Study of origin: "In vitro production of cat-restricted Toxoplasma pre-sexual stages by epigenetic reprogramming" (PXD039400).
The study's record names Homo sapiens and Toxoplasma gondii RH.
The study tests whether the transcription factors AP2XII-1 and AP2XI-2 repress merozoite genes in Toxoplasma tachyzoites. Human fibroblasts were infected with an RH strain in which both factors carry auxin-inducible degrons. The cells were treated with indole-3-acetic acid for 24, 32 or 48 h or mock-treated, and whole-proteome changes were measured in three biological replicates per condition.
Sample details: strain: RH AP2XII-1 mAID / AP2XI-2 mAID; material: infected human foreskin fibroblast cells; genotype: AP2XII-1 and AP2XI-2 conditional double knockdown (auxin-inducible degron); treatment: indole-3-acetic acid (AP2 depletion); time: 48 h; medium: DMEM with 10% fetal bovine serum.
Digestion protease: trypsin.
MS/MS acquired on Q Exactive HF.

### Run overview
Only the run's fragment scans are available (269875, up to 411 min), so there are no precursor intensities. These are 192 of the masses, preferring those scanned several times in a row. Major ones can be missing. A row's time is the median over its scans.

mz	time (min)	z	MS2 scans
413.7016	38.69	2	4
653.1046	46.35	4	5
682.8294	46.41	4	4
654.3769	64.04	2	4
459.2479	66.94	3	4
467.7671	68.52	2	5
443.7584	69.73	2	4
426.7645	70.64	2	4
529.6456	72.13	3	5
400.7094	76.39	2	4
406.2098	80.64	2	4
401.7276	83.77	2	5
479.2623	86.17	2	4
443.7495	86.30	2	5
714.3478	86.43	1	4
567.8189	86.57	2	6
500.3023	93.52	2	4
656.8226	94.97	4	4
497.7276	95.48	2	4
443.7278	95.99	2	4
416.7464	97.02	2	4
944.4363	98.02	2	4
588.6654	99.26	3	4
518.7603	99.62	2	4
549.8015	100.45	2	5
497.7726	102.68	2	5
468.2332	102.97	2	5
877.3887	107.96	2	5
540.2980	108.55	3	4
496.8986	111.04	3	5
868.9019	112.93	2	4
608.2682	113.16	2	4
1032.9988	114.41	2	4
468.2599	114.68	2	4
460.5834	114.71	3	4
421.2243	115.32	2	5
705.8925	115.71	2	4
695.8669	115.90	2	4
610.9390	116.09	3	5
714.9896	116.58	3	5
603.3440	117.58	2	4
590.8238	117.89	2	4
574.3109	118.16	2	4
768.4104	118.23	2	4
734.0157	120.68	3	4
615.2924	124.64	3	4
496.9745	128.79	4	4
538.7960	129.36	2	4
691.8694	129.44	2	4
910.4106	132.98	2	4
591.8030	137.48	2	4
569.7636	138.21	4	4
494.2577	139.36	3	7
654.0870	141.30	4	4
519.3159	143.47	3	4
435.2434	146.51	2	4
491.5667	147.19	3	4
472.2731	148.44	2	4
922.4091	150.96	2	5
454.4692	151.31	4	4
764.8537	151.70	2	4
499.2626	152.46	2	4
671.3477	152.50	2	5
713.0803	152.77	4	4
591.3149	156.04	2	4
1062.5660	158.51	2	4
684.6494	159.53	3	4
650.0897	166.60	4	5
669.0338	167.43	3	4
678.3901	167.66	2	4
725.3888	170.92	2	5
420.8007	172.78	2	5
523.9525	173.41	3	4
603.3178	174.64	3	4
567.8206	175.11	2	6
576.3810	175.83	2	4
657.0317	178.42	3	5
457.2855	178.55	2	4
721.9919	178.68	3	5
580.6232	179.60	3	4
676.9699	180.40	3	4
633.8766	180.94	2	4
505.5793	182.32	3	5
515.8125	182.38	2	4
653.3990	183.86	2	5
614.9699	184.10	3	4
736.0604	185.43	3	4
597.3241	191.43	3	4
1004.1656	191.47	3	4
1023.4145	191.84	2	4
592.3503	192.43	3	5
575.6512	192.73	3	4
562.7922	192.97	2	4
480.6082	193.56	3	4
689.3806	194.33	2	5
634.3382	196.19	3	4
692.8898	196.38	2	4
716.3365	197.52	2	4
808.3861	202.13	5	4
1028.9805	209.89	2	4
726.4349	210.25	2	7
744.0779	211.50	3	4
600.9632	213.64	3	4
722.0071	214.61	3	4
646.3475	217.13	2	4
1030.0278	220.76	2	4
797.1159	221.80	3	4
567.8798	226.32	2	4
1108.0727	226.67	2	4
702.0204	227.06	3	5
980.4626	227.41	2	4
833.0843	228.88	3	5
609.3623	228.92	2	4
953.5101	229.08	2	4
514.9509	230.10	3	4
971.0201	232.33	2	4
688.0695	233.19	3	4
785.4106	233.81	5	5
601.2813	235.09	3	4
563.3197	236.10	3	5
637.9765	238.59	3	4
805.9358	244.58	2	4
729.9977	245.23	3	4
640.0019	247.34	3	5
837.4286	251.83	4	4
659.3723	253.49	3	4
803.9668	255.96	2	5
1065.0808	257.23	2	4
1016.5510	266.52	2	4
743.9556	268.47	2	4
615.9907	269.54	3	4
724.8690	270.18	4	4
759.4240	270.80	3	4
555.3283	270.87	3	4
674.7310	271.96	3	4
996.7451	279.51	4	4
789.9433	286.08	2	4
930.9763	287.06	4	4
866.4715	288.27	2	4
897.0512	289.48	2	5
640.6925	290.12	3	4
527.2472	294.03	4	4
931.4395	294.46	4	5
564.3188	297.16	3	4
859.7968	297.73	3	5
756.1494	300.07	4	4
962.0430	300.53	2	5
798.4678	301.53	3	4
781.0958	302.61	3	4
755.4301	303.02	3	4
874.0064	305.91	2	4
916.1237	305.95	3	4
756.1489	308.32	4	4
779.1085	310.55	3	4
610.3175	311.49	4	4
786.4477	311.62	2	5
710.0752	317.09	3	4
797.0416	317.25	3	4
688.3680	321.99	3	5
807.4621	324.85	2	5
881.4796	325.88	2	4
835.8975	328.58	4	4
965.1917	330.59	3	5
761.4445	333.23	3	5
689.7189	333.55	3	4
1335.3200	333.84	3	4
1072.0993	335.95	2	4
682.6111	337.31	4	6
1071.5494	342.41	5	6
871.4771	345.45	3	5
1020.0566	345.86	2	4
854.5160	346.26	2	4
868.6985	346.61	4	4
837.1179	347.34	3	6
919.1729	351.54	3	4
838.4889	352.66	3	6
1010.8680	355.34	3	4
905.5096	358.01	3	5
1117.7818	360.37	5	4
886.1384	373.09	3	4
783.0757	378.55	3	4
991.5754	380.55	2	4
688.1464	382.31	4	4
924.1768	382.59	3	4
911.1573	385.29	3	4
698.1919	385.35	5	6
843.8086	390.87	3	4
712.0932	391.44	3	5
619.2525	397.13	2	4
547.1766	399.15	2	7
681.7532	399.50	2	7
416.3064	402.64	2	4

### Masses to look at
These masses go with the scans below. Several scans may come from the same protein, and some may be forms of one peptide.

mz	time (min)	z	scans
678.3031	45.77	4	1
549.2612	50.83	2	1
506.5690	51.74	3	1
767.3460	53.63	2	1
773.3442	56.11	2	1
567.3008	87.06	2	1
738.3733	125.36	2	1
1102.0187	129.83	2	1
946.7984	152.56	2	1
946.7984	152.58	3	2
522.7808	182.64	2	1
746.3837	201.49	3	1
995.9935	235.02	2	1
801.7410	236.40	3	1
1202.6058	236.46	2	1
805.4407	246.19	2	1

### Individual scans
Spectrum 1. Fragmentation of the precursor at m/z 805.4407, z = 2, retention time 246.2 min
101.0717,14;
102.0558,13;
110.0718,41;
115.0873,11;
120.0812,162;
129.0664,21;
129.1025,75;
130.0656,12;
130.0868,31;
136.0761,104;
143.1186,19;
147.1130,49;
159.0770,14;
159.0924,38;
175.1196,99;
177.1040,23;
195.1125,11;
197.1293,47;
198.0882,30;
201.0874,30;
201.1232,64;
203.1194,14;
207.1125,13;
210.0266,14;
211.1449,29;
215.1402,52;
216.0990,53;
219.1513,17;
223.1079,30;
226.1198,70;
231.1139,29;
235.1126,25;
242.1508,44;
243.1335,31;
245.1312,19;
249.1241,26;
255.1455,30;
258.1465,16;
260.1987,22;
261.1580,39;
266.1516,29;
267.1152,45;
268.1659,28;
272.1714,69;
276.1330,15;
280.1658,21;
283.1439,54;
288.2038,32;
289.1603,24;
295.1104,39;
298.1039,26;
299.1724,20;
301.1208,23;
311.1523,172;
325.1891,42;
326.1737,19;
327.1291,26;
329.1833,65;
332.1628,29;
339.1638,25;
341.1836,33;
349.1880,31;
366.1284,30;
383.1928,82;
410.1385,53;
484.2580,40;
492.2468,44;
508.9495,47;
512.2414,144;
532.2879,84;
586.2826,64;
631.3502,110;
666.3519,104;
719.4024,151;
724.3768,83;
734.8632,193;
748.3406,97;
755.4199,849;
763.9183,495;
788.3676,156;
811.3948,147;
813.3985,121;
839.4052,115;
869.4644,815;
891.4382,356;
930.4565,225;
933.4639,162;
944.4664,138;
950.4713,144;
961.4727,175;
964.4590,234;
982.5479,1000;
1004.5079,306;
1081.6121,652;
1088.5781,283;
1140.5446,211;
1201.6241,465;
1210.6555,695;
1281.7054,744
Marked peaks: 175.1196 [y1 +R] | 272.1714 [y2 +P] | 755.4199 [y6] | 869.4644 [y7 +N] | 982.5479 [y8 +L] | 1081.6121 [y9 +V] | 1210.6555 [y10 +E] | 1281.7054 [y11 +A] | 216.0990 [b2 +QS] | 329.1833 [b3 +L] | 255.1455 [y2-NH3] | 198.0882 [b2-H2O] | 383.1928 [b4-NH3] | 512.2414 [b5-NH3] | 724.3768 [b7-NH3] | 101.0717 [a1] | 201.0874 [AE internal] | 201.1232 [SL internal] | 325.1891 [LNP internal] | 484.2580 [PSLW internal] | 102.0558 [immonium E] | 159.0924 [immonium W]
Rank 1: QSLAEVLNPSLWPR [confident]
From: Uncharacterized protein (TGRH88_035250, A0A7J6K7Z4, Toxoplasma gondii)

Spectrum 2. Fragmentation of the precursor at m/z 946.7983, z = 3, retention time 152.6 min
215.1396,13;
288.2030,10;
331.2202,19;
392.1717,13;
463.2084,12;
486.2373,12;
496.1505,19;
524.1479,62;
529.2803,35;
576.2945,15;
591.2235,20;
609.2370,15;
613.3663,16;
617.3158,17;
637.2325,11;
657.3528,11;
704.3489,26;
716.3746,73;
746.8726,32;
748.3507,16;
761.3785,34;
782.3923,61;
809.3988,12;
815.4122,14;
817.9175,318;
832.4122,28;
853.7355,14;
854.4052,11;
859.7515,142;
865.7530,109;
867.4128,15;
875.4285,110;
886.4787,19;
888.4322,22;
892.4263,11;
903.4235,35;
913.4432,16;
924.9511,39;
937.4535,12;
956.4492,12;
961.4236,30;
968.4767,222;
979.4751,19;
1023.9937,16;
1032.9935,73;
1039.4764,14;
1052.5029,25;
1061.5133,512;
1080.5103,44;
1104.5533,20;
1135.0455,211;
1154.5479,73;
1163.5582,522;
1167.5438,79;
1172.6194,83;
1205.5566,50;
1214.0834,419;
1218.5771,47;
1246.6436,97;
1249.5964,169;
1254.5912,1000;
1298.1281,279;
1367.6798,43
Marked peaks: 331.2202 [y2 +RR] | 617.3158 [y11^2] | 746.8726 [y14^2 +GTT] | 782.3923 [y15^2 +A] | 817.9175 [y16^2 +A] | 875.4285 [y17^2 +D] | 924.9511 [y18^2 +V] | 968.4767 [y19^2 +S] | 1032.9935 [y20^2 +E] | 1061.5133 [y21^2 +G] | 1135.0455 [y22^2 +F] | 1163.5582 [y23^2 +G] | 1214.0834 [y24^2 +T] | 1249.5964 [y25^2 +A] | 1298.1281 [y26^2 +P] | 865.7530 [y26^3] | 486.2373 [y4-NH3] | 704.3489 [y6-NH3] | 809.3988 [y16-NH3^2] | 1023.9937 [y20-H2O^2] | 1052.5029 [y21-H2O^2] | 1154.5479 [y23-H2O^2] | 1205.5566 [y24-NH3^2] | 215.1396 [a2]
Rank 1: ELPATGFGESVDAAGTTPQSSLFAGDRR at M+1 [confident]
From: Uncharacterized protein (TGRH88_035250, A0A7J6K7Z4, Toxoplasma gondii)

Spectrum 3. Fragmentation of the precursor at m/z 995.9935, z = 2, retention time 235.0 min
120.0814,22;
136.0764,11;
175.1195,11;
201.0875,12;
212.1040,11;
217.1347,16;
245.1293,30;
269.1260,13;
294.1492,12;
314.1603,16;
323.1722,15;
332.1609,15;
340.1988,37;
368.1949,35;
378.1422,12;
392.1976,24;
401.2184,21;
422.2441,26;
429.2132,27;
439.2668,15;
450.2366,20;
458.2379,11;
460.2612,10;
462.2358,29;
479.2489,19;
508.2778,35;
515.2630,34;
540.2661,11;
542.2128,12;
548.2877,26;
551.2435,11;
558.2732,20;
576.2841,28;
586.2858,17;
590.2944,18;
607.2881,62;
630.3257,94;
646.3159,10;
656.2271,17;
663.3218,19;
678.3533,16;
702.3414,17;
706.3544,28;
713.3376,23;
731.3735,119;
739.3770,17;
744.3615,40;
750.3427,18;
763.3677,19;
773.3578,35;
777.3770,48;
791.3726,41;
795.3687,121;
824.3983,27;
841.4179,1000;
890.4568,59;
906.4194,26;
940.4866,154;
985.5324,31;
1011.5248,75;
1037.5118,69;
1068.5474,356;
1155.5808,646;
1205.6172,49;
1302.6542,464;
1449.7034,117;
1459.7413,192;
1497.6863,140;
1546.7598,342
Marked peaks: 175.1195 [y1 +R] | 401.2184 [y3 +PE] | 458.2379 [y4 +G] | 515.2630 [y5 +G] | 586.2858 [y6 +A] | 744.3615 [y8 +SA] | 841.4179 [y9 +P] | 940.4866 [y10 +V] | 1011.5248 [y11 +A] | 1068.5474 [y12 +G] | 1155.5808 [y13 +S] | 1302.6542 [y14 +F] | 1449.7034 [y15 +F] | 1546.7598 [y16 +P] | 824.3983 [y9-NH3] | 462.2358 [y10-NH3^2] | 212.1040 [GGP internal] | 217.1347 [FP-CO internal] | 245.1293 [FP internal] | 332.1609 [FPS internal] | 392.1976 [PFF internal] | 429.2132 [FPSP internal] | 576.2841 [PSPFF internal] | 607.2881 [PFFSGA internal] | 120.0814 [immonium F]
Rank 1: (ac)-AFPSPFFSGAVPSAAGGPER [confident]
From: Uncharacterized protein (TGRH88_035250, A0A7J6K7Z4, Toxoplasma gondii)

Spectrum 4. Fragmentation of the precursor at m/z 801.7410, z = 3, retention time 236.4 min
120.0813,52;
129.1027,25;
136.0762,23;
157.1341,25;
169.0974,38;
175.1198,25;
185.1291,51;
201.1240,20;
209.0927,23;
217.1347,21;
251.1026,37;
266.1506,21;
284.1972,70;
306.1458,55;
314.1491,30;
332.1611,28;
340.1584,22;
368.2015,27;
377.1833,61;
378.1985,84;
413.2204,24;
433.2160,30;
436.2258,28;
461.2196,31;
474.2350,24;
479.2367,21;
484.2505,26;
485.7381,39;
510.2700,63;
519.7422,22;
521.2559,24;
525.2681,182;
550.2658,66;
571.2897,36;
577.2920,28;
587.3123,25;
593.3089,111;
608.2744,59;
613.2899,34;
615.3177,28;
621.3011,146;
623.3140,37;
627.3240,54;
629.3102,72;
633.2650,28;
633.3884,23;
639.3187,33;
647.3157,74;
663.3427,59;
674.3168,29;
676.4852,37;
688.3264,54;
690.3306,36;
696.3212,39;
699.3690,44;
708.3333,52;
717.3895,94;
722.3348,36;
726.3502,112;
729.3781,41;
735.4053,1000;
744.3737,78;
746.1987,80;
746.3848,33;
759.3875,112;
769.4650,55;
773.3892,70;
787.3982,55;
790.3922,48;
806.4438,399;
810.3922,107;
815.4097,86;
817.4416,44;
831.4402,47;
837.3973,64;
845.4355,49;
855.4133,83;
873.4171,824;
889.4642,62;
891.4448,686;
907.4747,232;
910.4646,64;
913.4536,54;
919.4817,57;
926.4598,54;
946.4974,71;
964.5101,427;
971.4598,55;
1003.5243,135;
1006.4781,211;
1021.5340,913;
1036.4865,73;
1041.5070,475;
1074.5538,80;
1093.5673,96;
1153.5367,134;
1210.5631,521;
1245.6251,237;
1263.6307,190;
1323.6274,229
Marked peaks: 378.1985 [y4] | 525.2681 [y5 +F] | 735.4053 [y7 +PL] | 368.2015 [y7^2] | 806.4438 [y8 +A] | 964.5101 [y10 +GT] | 1021.5340 [y11 +G] | 1263.6307 [y15] | 639.3187 [b6] | 726.3502 [b7 +S] | 873.4171 [b8 +F] | 1041.5070 [b10 +PA] | 129.1027 [y1-H2O] | 717.3895 [y7-H2O] | 946.4974 [y10-H2O] | 1003.5243 [y11-H2O] | 1074.5538 [y12-H2O] | 1245.6251 [y15-H2O] | 623.3140 [y15-H2O^2] | 209.0927 [b2-H2O] | 306.1458 [b3-H2O] | 377.1833 [b4-H2O] | 474.2350 [b5-H2O] | 621.3011 [b6-H2O] | 708.3333 [b7-H2O] | 855.4133 [b8-H2O] | 169.0974 [PA internal] | 266.1506 [PPA internal] | 314.1491 [PFS-H2O internal] | 332.1611 [PFS internal] | 413.2204 [PAPF internal] | 510.2700 [PPAPF internal] | 647.3157 [PAPFSF internal] | 120.0813 [immonium F]
Rank 1: EPPAPFSFPAVGGGAGGTAPLFSSGK [fairly confident]
From: Uncharacterized protein (TGRH88_035250, A0A7J6K7Z4, Toxoplasma gondii)

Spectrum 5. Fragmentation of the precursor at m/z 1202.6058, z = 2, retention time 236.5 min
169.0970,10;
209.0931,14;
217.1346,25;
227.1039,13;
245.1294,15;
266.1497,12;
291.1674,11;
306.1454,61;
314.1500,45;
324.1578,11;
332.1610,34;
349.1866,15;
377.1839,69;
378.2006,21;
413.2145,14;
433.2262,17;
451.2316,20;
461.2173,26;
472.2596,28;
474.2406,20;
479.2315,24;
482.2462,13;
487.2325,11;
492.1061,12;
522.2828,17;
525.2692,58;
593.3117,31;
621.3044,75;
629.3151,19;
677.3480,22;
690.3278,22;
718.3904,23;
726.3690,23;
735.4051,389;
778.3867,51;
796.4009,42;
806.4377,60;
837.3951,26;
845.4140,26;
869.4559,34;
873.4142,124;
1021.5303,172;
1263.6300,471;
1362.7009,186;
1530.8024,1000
Marked peaks: 291.1674 [y3 +SGK] | 378.2006 [y4 +S] | 525.2692 [y5 +F] | 735.4051 [y7 +PL] | 806.4377 [y8 +A] | 1021.5303 [y11 +GGT] | 1263.6300 [y15] | 1362.7009 [y16 +V] | 1530.8024 [y18 +PA] | 227.1039 [b2 +EP] | 324.1578 [b3 +P] | 873.4142 [b8] | 718.3904 [y7-NH3] | 209.0931 [b2-H2O] | 306.1454 [b3-H2O] | 377.1839 [b4-H2O] | 474.2406 [b5-H2O] | 621.3044 [b6-H2O] | 169.0970 [PA internal] | 217.1346 [PF-CO internal] | 245.1294 [PF internal] | 266.1497 [PPA internal] | 314.1500 [PFS-H2O internal] | 332.1610 [PFS internal] | 479.2315 [PFSF internal]
Rank 1: EPPAPFSFPAVGGGAGGTAPLFSSGK at M+1 [fairly confident]
From: Uncharacterized protein (TGRH88_035250, A0A7J6K7Z4, Toxoplasma gondii)

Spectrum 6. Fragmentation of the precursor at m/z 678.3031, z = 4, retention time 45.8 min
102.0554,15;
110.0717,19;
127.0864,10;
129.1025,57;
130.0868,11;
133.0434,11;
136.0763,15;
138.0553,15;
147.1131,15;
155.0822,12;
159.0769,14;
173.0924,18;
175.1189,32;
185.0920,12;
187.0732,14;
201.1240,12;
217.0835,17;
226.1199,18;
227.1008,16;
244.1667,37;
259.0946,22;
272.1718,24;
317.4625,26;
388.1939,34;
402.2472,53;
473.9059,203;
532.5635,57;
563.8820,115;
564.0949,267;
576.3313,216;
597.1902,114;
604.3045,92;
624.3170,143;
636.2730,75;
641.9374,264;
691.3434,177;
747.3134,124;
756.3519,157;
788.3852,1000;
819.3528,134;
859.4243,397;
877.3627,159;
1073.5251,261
Marked peaks: 175.1189 [y1 +R] | 402.2472 [y4 +GVA] | 604.3045 [y6 +SD] | 691.3434 [y7 +S] | 788.3852 [y8 +P] | 819.3528 [y15^2] | 388.1939 [b4] | 859.4243 [b9] | 1073.5251 [b11 +VD] | 185.0920 [PS internal] | 201.1240 [LS internal] | 102.0554 [immonium E] | 110.0717 [immonium H] | 133.0434 [immonium C(cam)]
Rank 1: SGSRPLSSSVDGC(cam)HENHDPSSDGVAR [fairly confident]
From: Macro domain protein (BN1205_024010, A0A0F7V0R8, Toxoplasma gondii)

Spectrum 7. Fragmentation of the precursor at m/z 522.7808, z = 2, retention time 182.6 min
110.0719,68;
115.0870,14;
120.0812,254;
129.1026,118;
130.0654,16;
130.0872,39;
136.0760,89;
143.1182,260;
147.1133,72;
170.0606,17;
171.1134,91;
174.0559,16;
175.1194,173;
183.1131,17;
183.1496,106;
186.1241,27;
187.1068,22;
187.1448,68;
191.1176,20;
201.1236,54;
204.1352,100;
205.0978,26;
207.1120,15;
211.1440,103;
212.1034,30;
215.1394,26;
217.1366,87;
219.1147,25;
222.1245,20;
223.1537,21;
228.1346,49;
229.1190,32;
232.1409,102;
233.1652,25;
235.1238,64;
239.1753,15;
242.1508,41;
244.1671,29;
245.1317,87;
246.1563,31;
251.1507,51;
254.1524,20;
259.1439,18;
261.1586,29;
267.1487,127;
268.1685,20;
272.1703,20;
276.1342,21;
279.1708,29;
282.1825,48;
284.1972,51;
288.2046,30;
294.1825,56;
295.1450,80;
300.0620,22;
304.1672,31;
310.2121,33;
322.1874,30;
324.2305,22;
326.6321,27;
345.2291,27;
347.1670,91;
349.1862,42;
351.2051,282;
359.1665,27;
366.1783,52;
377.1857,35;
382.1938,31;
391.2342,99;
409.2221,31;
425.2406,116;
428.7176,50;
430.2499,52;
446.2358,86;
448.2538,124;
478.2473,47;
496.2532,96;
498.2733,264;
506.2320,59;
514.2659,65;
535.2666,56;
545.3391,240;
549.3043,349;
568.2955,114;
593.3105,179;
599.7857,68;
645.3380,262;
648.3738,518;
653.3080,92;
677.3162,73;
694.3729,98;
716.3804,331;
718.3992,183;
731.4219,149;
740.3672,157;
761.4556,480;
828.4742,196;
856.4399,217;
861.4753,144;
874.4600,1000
Marked peaks: 147.1133 [y1 +K] | 204.1352 [y2 +G] | 351.2051 [y3 +F] | 498.2733 [y4 +F] | 645.3380 [y5 +F] | 716.3804 [y6 +A] | 409.2221 [y7^2 +T] | 874.4600 [y8 +G] | 171.1134 [b2 +GL] | 228.1346 [b3 +G] | 129.1026 [y1-H2O] | 130.0872 [y1-NH3] | 186.1241 [y2-H2O] | 187.1068 [y2-NH3] | 856.4399 [y8-H2O] | 428.7176 [y8-H2O^2] | 143.1182 [a2] | 514.2659 [prec-NH3^2] | 377.1857 [GTAF internal] | 120.0812 [immonium F]
Rank 1: GLGTAFFFGK [confident]
From: Aspartic protease 1 (ASP1, Q6PTV2, Toxoplasma gondii)

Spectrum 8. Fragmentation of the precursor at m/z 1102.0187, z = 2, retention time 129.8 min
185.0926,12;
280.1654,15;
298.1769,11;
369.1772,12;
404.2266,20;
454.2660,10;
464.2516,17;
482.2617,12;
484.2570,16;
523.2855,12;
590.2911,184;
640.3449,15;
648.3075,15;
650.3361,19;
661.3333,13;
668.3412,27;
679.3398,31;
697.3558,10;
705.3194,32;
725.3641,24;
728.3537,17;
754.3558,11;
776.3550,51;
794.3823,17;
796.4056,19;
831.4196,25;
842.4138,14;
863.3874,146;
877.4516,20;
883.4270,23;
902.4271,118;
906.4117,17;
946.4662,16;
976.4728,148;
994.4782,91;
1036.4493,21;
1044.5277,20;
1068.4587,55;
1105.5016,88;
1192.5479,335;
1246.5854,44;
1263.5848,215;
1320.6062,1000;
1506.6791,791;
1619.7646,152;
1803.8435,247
Marked peaks: 404.2266 [y4] | 590.2911 [y6 +GE] | 705.3194 [y7 +D] | 776.3550 [y8 +A] | 863.3874 [y9 +S] | 976.4728 [y10 +L] | 1105.5016 [y11 +E] | 1192.5479 [y12 +S] | 1263.5848 [y13 +A] | 1320.6062 [y14 +G] | 1506.6791 [y15 +W] | 1619.7646 [y16 +L] | 1803.8435 [y18 +PS] | 902.4271 [y18^2] | 994.4782 [y20^2 +PS] | 697.3558 [b8] | 883.4270 [b9 +W] | 679.3398 [b8-H2O] | 185.0926 [PS internal] | 280.1654 [PSL-H2O internal] | 298.1769 [PSL internal] | 369.1772 [PSPS internal] | 482.2617 [PSPSL internal] | 484.2570 [PSLW internal] | 668.3412 [PSPSLW internal]
Rank 1: GSAPSPSLWGASELSADGEATGR [confident]
From: Uncharacterized protein (TGRH88_035250, A0A7J6K7Z4, Toxoplasma gondii)

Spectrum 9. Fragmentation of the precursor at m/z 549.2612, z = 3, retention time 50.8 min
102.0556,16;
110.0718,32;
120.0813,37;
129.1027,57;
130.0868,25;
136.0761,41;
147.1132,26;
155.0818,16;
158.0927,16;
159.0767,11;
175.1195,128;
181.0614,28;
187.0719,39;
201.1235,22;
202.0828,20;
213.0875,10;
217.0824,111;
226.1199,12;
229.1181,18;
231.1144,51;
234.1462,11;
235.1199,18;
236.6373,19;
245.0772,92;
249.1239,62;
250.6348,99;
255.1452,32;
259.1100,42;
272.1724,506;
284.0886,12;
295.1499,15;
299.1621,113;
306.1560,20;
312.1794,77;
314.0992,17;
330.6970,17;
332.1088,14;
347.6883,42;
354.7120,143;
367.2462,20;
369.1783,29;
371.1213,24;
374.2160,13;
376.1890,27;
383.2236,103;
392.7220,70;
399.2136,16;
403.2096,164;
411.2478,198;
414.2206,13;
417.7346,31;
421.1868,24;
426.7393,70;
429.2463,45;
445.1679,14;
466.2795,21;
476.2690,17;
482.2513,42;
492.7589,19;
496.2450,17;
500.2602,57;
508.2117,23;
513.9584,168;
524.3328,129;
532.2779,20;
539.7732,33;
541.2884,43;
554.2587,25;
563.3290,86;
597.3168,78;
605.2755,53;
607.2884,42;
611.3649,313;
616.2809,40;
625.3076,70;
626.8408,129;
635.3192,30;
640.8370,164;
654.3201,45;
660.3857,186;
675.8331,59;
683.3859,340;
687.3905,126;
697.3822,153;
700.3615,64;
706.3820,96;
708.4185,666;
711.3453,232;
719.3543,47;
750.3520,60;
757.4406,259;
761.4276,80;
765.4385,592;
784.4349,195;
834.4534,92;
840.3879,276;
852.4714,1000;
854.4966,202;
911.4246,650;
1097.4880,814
Marked peaks: 175.1195 [y1 +R] | 312.1794 [y2 +H] | 411.2478 [y3 +V] | 524.3328 [y4 +I] | 611.3649 [y5 +S] | 708.4185 [y6 +P] | 354.7120 [y6^2] | 765.4385 [y7 +G] | 383.2236 [y7^2] | 852.4714 [y8 +S] | 426.7393 [y8^2] | 158.0927 [y1-NH3] | 295.1499 [y2-NH3] | 374.2160 [y7-H2O^2] | 834.4534 [y8-H2O] | 417.7346 [y8-H2O^2] | 482.2513 [y9-H2O^2] | 539.7732 [y10-H2O^2] | 369.1783 [b3-H2O] | 314.0992 [DES-H2O internal] | 332.1088 [DES internal] | 102.0556 [immonium E] | 110.0718 [immonium H] | 136.0761 [immonium Y]
Rank 1: KEEYDESGPSIVHR [fairly confident]
From: Actin (ACT1, P53476, Toxoplasma gondii)

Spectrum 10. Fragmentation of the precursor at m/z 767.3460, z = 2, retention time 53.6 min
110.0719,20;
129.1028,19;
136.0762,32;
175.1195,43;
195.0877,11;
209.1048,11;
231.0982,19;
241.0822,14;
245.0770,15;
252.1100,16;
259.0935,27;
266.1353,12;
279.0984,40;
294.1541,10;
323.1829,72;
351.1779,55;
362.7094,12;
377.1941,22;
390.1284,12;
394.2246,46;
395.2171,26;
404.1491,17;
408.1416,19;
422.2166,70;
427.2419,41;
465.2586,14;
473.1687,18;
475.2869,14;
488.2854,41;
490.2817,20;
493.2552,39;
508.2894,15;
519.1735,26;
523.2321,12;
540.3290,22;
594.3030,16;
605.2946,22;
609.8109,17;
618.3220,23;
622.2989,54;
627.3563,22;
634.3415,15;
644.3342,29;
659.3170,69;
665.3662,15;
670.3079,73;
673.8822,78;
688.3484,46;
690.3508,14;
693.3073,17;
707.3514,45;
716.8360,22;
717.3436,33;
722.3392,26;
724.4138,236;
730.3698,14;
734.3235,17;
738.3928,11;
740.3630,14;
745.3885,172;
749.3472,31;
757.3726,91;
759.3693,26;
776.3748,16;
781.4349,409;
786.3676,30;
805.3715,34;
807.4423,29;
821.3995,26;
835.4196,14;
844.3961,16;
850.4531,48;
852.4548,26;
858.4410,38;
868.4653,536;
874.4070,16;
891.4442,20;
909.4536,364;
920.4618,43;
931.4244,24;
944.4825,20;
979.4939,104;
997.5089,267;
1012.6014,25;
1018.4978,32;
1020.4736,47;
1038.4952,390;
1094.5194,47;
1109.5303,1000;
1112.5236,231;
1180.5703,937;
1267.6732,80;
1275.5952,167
Marked peaks: 175.1195 [y1 +R] | 427.2419 [y3 +VH(ox)] | 540.3290 [y4 +I] | 627.3563 [y5 +S] | 724.4138 [y6 +P] | 362.7094 [y6^2] | 781.4349 [y7 +G] | 868.4653 [y8 +S] | 997.5089 [y9 +E] | 1112.5236 [y10 +D] | 1275.5952 [y11 +Y] | 259.0935 [b2 +EE] | 850.4531 [y8-H2O] | 979.4939 [y9-H2O] | 1094.5194 [y10-H2O] | 241.0822 [b2-H2O] | 404.1491 [b3-H2O] | 519.1735 [b4-H2O] | 231.0982 [a2] | 390.1284 [EYD-H2O internal] | 408.1416 [EYD internal] | 110.0719 [immonium H] | 136.0762 [immonium Y]
Rank 1: EEYDESGPSIVH(ox)R [leaning]
From: Actin (ACT1, P53476, Toxoplasma gondii), if the peptide is right

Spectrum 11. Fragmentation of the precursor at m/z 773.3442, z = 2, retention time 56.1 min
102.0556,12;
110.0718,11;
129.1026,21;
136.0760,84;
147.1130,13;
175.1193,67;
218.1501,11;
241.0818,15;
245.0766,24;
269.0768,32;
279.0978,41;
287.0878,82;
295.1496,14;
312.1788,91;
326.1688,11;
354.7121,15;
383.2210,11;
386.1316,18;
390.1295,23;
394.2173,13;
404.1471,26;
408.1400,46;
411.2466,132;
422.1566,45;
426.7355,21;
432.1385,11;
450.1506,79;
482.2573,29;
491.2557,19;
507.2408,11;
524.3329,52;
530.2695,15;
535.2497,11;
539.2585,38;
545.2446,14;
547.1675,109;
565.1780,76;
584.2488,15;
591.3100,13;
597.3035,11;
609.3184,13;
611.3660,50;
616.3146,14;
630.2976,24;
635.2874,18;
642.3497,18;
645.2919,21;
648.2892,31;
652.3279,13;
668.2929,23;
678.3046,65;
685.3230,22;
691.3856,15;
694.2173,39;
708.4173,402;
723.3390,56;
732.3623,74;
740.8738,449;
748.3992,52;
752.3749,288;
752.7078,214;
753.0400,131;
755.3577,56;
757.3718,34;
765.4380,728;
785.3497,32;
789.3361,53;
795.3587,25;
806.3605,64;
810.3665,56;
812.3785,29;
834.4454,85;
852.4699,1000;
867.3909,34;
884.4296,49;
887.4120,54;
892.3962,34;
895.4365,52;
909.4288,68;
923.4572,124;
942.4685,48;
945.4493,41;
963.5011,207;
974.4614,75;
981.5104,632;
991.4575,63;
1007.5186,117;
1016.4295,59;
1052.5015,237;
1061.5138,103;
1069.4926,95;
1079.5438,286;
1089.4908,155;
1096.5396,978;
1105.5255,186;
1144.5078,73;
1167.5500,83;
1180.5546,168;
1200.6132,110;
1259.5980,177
Compared with scan 9, the neutral mass is about 100.09 Da lighter. The peaks in common include that scan's y4, y5, y6, y6^2, y7, y7^2, y8 and y8^2.
Marked peaks: 175.1193 [y1 +R] | 312.1788 [y2 +H] | 411.2466 [y3 +V] | 524.3329 [y4 +I] | 611.3660 [y5 +S] | 708.4173 [y6 +P] | 354.7121 [y6^2] | 765.4380 [y7 +G] | 383.2210 [y7^2] | 852.4699 [y8 +S] | 426.7355 [y8^2] | 981.5104 [y9 +E] | 491.2557 [y9^2] | 1096.5396 [y10 +D] | 1259.5980 [y11 +Y] | 630.2976 [y11^2] | 287.0878 [b2 +(fo)-EE] | 450.1506 [b3 +Y] | 565.1780 [b4 +D] | 694.2173 [b5 +E] | 295.1496 [y2-NH3] | 394.2173 [y3-NH3] | 691.3856 [y6-NH3] | 963.5011 [y9-H2O] | 482.2573 [y9-H2O^2] | 269.0768 [b2-H2O] | 432.1385 [b3-H2O] | 547.1675 [b4-H2O] | 422.1566 [a3] | 245.0766 [DE internal] | 279.0978 [YD internal] | 390.1295 [EYD-H2O internal] | 408.1400 [EYD internal] | 102.0556 [immonium E] | 110.0718 [immonium H] | 136.0760 [immonium Y]
Rank 1: (fo)-EEYDESGPSIVHR [fairly confident]
From: Actin (ACT1, P53476, Toxoplasma gondii)

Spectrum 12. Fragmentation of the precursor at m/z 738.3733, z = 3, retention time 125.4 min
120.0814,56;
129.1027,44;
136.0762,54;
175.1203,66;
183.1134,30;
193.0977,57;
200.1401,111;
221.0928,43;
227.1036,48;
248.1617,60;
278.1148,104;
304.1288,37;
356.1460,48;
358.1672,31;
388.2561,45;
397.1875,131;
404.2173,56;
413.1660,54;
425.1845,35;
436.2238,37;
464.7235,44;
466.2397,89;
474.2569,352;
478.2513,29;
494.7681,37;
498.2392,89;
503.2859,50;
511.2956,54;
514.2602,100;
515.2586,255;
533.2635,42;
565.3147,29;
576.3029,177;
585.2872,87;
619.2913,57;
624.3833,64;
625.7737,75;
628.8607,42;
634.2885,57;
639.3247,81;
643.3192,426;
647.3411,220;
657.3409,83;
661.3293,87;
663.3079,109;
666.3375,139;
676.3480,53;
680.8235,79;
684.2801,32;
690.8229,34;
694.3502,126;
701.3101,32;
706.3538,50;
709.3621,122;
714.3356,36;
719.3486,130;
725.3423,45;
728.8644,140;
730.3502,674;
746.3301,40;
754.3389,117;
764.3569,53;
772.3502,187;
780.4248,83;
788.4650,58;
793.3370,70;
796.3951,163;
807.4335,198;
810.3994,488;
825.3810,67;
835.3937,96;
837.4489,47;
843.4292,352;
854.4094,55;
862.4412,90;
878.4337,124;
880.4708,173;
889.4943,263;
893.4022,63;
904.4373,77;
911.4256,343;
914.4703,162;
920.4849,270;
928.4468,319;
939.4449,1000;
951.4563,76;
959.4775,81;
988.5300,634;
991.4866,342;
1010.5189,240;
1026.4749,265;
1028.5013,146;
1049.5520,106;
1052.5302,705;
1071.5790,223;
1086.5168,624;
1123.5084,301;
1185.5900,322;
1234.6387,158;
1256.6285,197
Marked peaks: 175.1203 [y1 +R] | 515.2586 [y4 +PQD] | 643.3192 [y6 +GA] | 730.3502 [y7 +S] | 843.4292 [y8 +L] | 914.4703 [y9 +A] | 1086.5168 [y11 +GD] | 1185.5900 [y12 +V] | 701.3101 [b7] | 772.3502 [b8 +A] | 928.4468 [b10 +VG] | 498.2392 [y4-NH3] | 684.2801 [b7-NH3] | 754.3389 [b8-H2O]
Rank 1: QEVESAGAVGVVGDALSGAPQDR at M+1 [confident]
From: Uncharacterized protein (TGRH88_035250, A0A7J6K7Z4, Toxoplasma gondii)

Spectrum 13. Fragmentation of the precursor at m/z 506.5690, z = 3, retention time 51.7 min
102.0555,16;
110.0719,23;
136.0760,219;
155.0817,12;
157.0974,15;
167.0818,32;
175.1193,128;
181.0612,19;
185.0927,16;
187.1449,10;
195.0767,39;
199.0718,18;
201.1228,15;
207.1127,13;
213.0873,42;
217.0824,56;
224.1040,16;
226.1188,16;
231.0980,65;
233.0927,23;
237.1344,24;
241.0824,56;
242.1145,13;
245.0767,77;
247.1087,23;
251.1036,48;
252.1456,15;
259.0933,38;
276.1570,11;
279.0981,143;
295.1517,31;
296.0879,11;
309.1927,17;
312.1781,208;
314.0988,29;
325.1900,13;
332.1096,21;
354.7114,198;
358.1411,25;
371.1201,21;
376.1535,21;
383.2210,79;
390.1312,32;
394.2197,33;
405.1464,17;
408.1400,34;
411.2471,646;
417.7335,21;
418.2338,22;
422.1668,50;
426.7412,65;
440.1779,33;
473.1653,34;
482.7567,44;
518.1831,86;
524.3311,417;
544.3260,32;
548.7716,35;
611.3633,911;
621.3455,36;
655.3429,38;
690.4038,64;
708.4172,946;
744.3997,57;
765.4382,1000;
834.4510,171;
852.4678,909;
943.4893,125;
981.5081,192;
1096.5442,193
Compared with scan 11, the neutral mass is about 27.99 Da lighter. Shared peaks include scan 11's y6, y6^2, y7, y7^2, y8, y8^2, y9 and y10. Shifted by that mass: scan 11's b2 to 259.0933.
Marked peaks: 175.1193 [y1 +R] | 312.1781 [y2 +H] | 411.2471 [y3 +V] | 524.3311 [y4 +I] | 611.3633 [y5 +S] | 708.4172 [y6 +P] | 354.7114 [y6^2] | 765.4382 [y7 +G] | 383.2210 [y7^2] | 852.4678 [y8 +S] | 426.7412 [y8^2] | 981.5081 [y9 +E] | 1096.5442 [y10 +D] | 548.7716 [y10^2] | 259.0933 [b2 +EE] | 295.1517 [y2-NH3] | 394.2197 [y3-NH3] | 690.4038 [y6-H2O] | 417.7335 [y8-H2O^2] | 241.0824 [b2-H2O] | 102.0555 [a1] | 231.0980 [a2] | 155.0817 [GP internal] | 157.0974 [PS-CO internal] | 167.0818 [PS-H2O internal] | 185.0927 [PS internal] | 199.0718 [ES-H2O internal] | 201.1228 [SI internal] | 217.0824 [ES internal] | 224.1040 [SGP-H2O internal] | 237.1344 [VH internal] | 242.1145 [SGP internal] | 245.0767 [DE internal] | 251.1036 [YD-CO internal] | 279.0981 [YD internal] | 314.0988 [DES-H2O internal] | 332.1096 [DES internal] | 390.1312 [EYD-H2O internal] | 408.1400 [EYD internal] | 110.0719 [immonium H] | 136.0760 [immonium Y] | 418.2338 [y8-H2O^2 M+1]
Rank 1: EEYDESGPSIVHR [confident]
From: Actin (ACT1, P53476, Toxoplasma gondii)

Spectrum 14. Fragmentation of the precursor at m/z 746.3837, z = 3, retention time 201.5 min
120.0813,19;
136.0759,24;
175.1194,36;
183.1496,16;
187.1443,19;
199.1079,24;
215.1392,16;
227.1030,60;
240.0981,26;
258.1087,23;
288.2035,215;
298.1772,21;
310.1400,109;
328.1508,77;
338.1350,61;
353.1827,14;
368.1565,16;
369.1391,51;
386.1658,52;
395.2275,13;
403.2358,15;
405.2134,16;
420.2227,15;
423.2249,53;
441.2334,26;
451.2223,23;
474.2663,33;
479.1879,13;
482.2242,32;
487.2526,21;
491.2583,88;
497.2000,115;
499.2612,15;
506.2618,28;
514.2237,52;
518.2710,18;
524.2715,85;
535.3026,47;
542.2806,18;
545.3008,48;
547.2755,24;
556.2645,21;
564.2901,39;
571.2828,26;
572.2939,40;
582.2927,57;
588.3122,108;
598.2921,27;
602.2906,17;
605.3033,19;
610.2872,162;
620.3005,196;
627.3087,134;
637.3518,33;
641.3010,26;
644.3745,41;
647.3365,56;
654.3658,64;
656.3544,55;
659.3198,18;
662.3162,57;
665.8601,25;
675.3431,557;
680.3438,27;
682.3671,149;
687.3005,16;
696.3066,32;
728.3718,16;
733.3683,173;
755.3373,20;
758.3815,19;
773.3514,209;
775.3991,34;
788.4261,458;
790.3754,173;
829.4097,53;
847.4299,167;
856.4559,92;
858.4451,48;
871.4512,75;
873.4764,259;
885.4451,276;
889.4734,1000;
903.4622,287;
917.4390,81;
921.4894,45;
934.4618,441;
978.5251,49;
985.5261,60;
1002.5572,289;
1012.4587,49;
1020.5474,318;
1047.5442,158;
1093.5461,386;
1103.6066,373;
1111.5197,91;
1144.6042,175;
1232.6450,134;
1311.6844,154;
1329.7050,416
Marked peaks: 175.1194 [y1 +R] | 420.2227 [y4 +SAS] | 491.2583 [y5 +A] | 620.3005 [y6 +E] | 847.4299 [y8 +NL] | 934.4618 [y9 +S] | 1047.5442 [y10 +L] | 524.2715 [y10^2] | 1144.6042 [y11 +P] | 535.3026 [b5] | 682.3671 [b6 +F] | 921.4894 [b9 +PAA] | 978.5251 [b10 +G] | 1093.5461 [b11 +D] | 547.2755 [b11^2] | 602.2906 [y6-H2O] | 917.4390 [y9-NH3] | 564.2901 [y11-NH3^2] | 518.2710 [b5-NH3] | 298.1772 [PLS internal] | 120.0813 [immonium F]
Rank 1: GLQVHFPAAGDPLSNLEASASR [confident]
From: Uncharacterized protein (TGRH88_035250, A0A7J6K7Z4, Toxoplasma gondii)
Probable co-eluting peptide: EPELFQTVAEGLR (2+), giving 227.1030 [b2] | 288.2035 [y2] | 474.2663 [y4] | 644.3745 [y6] | 873.4764 [y8] | 1020.5474 [y9]

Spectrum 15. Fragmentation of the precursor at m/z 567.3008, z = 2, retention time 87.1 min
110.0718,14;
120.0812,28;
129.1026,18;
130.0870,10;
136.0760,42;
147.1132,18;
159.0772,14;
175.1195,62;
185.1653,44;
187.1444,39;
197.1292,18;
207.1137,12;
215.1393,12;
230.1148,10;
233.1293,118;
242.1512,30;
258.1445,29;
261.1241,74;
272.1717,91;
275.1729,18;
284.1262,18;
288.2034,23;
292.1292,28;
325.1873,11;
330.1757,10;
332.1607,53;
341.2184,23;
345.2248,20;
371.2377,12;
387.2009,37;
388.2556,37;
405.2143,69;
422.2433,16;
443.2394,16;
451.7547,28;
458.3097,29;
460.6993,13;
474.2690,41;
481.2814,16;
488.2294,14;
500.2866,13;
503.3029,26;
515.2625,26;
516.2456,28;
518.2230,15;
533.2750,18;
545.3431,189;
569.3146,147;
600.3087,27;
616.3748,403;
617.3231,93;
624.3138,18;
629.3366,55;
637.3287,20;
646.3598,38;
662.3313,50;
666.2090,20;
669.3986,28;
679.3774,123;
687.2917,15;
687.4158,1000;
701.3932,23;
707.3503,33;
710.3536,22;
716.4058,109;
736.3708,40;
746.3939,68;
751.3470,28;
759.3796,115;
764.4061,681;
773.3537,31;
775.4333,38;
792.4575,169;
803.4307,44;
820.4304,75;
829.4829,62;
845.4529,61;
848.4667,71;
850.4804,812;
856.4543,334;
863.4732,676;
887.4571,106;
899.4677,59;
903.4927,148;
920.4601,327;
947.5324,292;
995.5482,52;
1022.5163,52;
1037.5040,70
Marked peaks: 175.1195 [y1 +R] | 345.2248 [y3 +LG] | 458.3097 [y4 +L] | 545.3431 [y5 +S] | 616.3748 [y6 +A] | 687.4158 [y7 +A] | 850.4804 [y8 +Y] | 947.5324 [y9 +P] | 474.2690 [y9^2] | 284.1262 [b3 +ADP] | 518.2230 [b5 +YA] | 669.3986 [y7-H2O] | 159.0772 [a2] | 230.1148 [AAS internal] | 332.1607 [PYA internal] | 136.0760 [immonium Y]
Rank 1: ADPYAASLLGR [confident]
From: Uncharacterized protein (TGRH88_035250, A0A7J6K7Z4, Toxoplasma gondii)

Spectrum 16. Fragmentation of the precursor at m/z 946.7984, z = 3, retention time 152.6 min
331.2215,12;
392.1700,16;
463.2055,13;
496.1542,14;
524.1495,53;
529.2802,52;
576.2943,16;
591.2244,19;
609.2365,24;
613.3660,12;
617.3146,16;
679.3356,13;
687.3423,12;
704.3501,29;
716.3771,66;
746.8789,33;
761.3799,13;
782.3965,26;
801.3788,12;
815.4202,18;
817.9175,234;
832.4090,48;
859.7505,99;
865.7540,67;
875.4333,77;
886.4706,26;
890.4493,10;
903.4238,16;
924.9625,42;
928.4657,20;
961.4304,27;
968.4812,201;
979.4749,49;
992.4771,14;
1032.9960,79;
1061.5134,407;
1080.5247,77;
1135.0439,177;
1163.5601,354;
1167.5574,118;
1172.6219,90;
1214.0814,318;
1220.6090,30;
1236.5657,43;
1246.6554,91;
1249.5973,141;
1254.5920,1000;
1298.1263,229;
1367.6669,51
Marked peaks: 331.2215 [y2 +RR] | 617.3146 [y11^2] | 746.8789 [y14^2 +GTT] | 782.3965 [y15^2 +A] | 817.9175 [y16^2 +A] | 875.4333 [y17^2 +D] | 924.9625 [y18^2 +V] | 968.4812 [y19^2 +S] | 1032.9960 [y20^2 +E] | 1061.5134 [y21^2 +G] | 1135.0439 [y22^2 +F] | 1163.5601 [y23^2 +G] | 1214.0814 [y24^2 +T] | 1249.5973 [y25^2 +A] | 1298.1263 [y26^2 +P] | 865.7540 [y26^3] | 704.3501 [y6-NH3]
Rank 1: ELPATGFGESVDAAGTTPQSSLFAGDRR at M+1 [confident]
From: Uncharacterized protein (TGRH88_035250, A0A7J6K7Z4, Toxoplasma gondii)

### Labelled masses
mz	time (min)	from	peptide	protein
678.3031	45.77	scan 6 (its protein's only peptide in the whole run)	SGSRPLSSSVDGC(cam)HENHDPSSDGVAR	Macro domain protein (A0A0F7V0R8) (rests on one peptide)
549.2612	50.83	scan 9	KEEYDESGPSIVHR	ACT1
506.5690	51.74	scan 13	EEYDESGPSIVHR	ACT1
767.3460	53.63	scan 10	EEYDESGPSIVH(ox)R (uncertain)	ACT1, if the peptide is right
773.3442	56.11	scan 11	(fo)-EEYDESGPSIVHR	ACT1
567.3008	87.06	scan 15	ADPYAASLLGR	Uncharacterized protein (A0A7J6K7Z4)
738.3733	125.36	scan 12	QEVESAGAVGVVGDALSGAPQDR at M+1	Uncharacterized protein (A0A7J6K7Z4)
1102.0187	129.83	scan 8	GSAPSPSLWGASELSADGEATGR	Uncharacterized protein (A0A7J6K7Z4)
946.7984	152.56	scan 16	ELPATGFGESVDAAGTTPQSSLFAGDRR at M+1	Uncharacterized protein (A0A7J6K7Z4)
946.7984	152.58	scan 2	ELPATGFGESVDAAGTTPQSSLFAGDRR at M+1	Uncharacterized protein (A0A7J6K7Z4)
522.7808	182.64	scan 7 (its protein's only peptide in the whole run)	GLGTAFFFGK	ASP1 (rests on one peptide)
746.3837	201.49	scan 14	GLQVHFPAAGDPLSNLEASASR	Uncharacterized protein (A0A7J6K7Z4)
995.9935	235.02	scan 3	(ac)-AFPSPFFSGAVPSAAGGPER	Uncharacterized protein (A0A7J6K7Z4)
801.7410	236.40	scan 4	EPPAPFSFPAVGGGAGGTAPLFSSGK	Uncharacterized protein (A0A7J6K7Z4)
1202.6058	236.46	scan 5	EPPAPFSFPAVGGGAGGTAPLFSSGK at M+1	Uncharacterized protein (A0A7J6K7Z4)
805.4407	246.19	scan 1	QSLAEVLNPSLWPR	Uncharacterized protein (A0A7J6K7Z4)

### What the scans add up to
- Scans 1, 2, 3, 4, 5, 8, 12, 14, 15 and 16: 8 peptides of Uncharacterized protein (TGRH88_035250, A0A7J6K7Z4, Toxoplasma gondii). These scans cover residues 2-21, 32-42, 83-105, 118-131, 237-258, 426-448, 570-597 and 633-658 of its 1475 residues.
- Scans 9, 11 and 13: 2 peptides of Actin (ACT1, P53476, Toxoplasma gondii). These scans cover residues 360-373 of its 376 residues. Scan 10 may belong here too.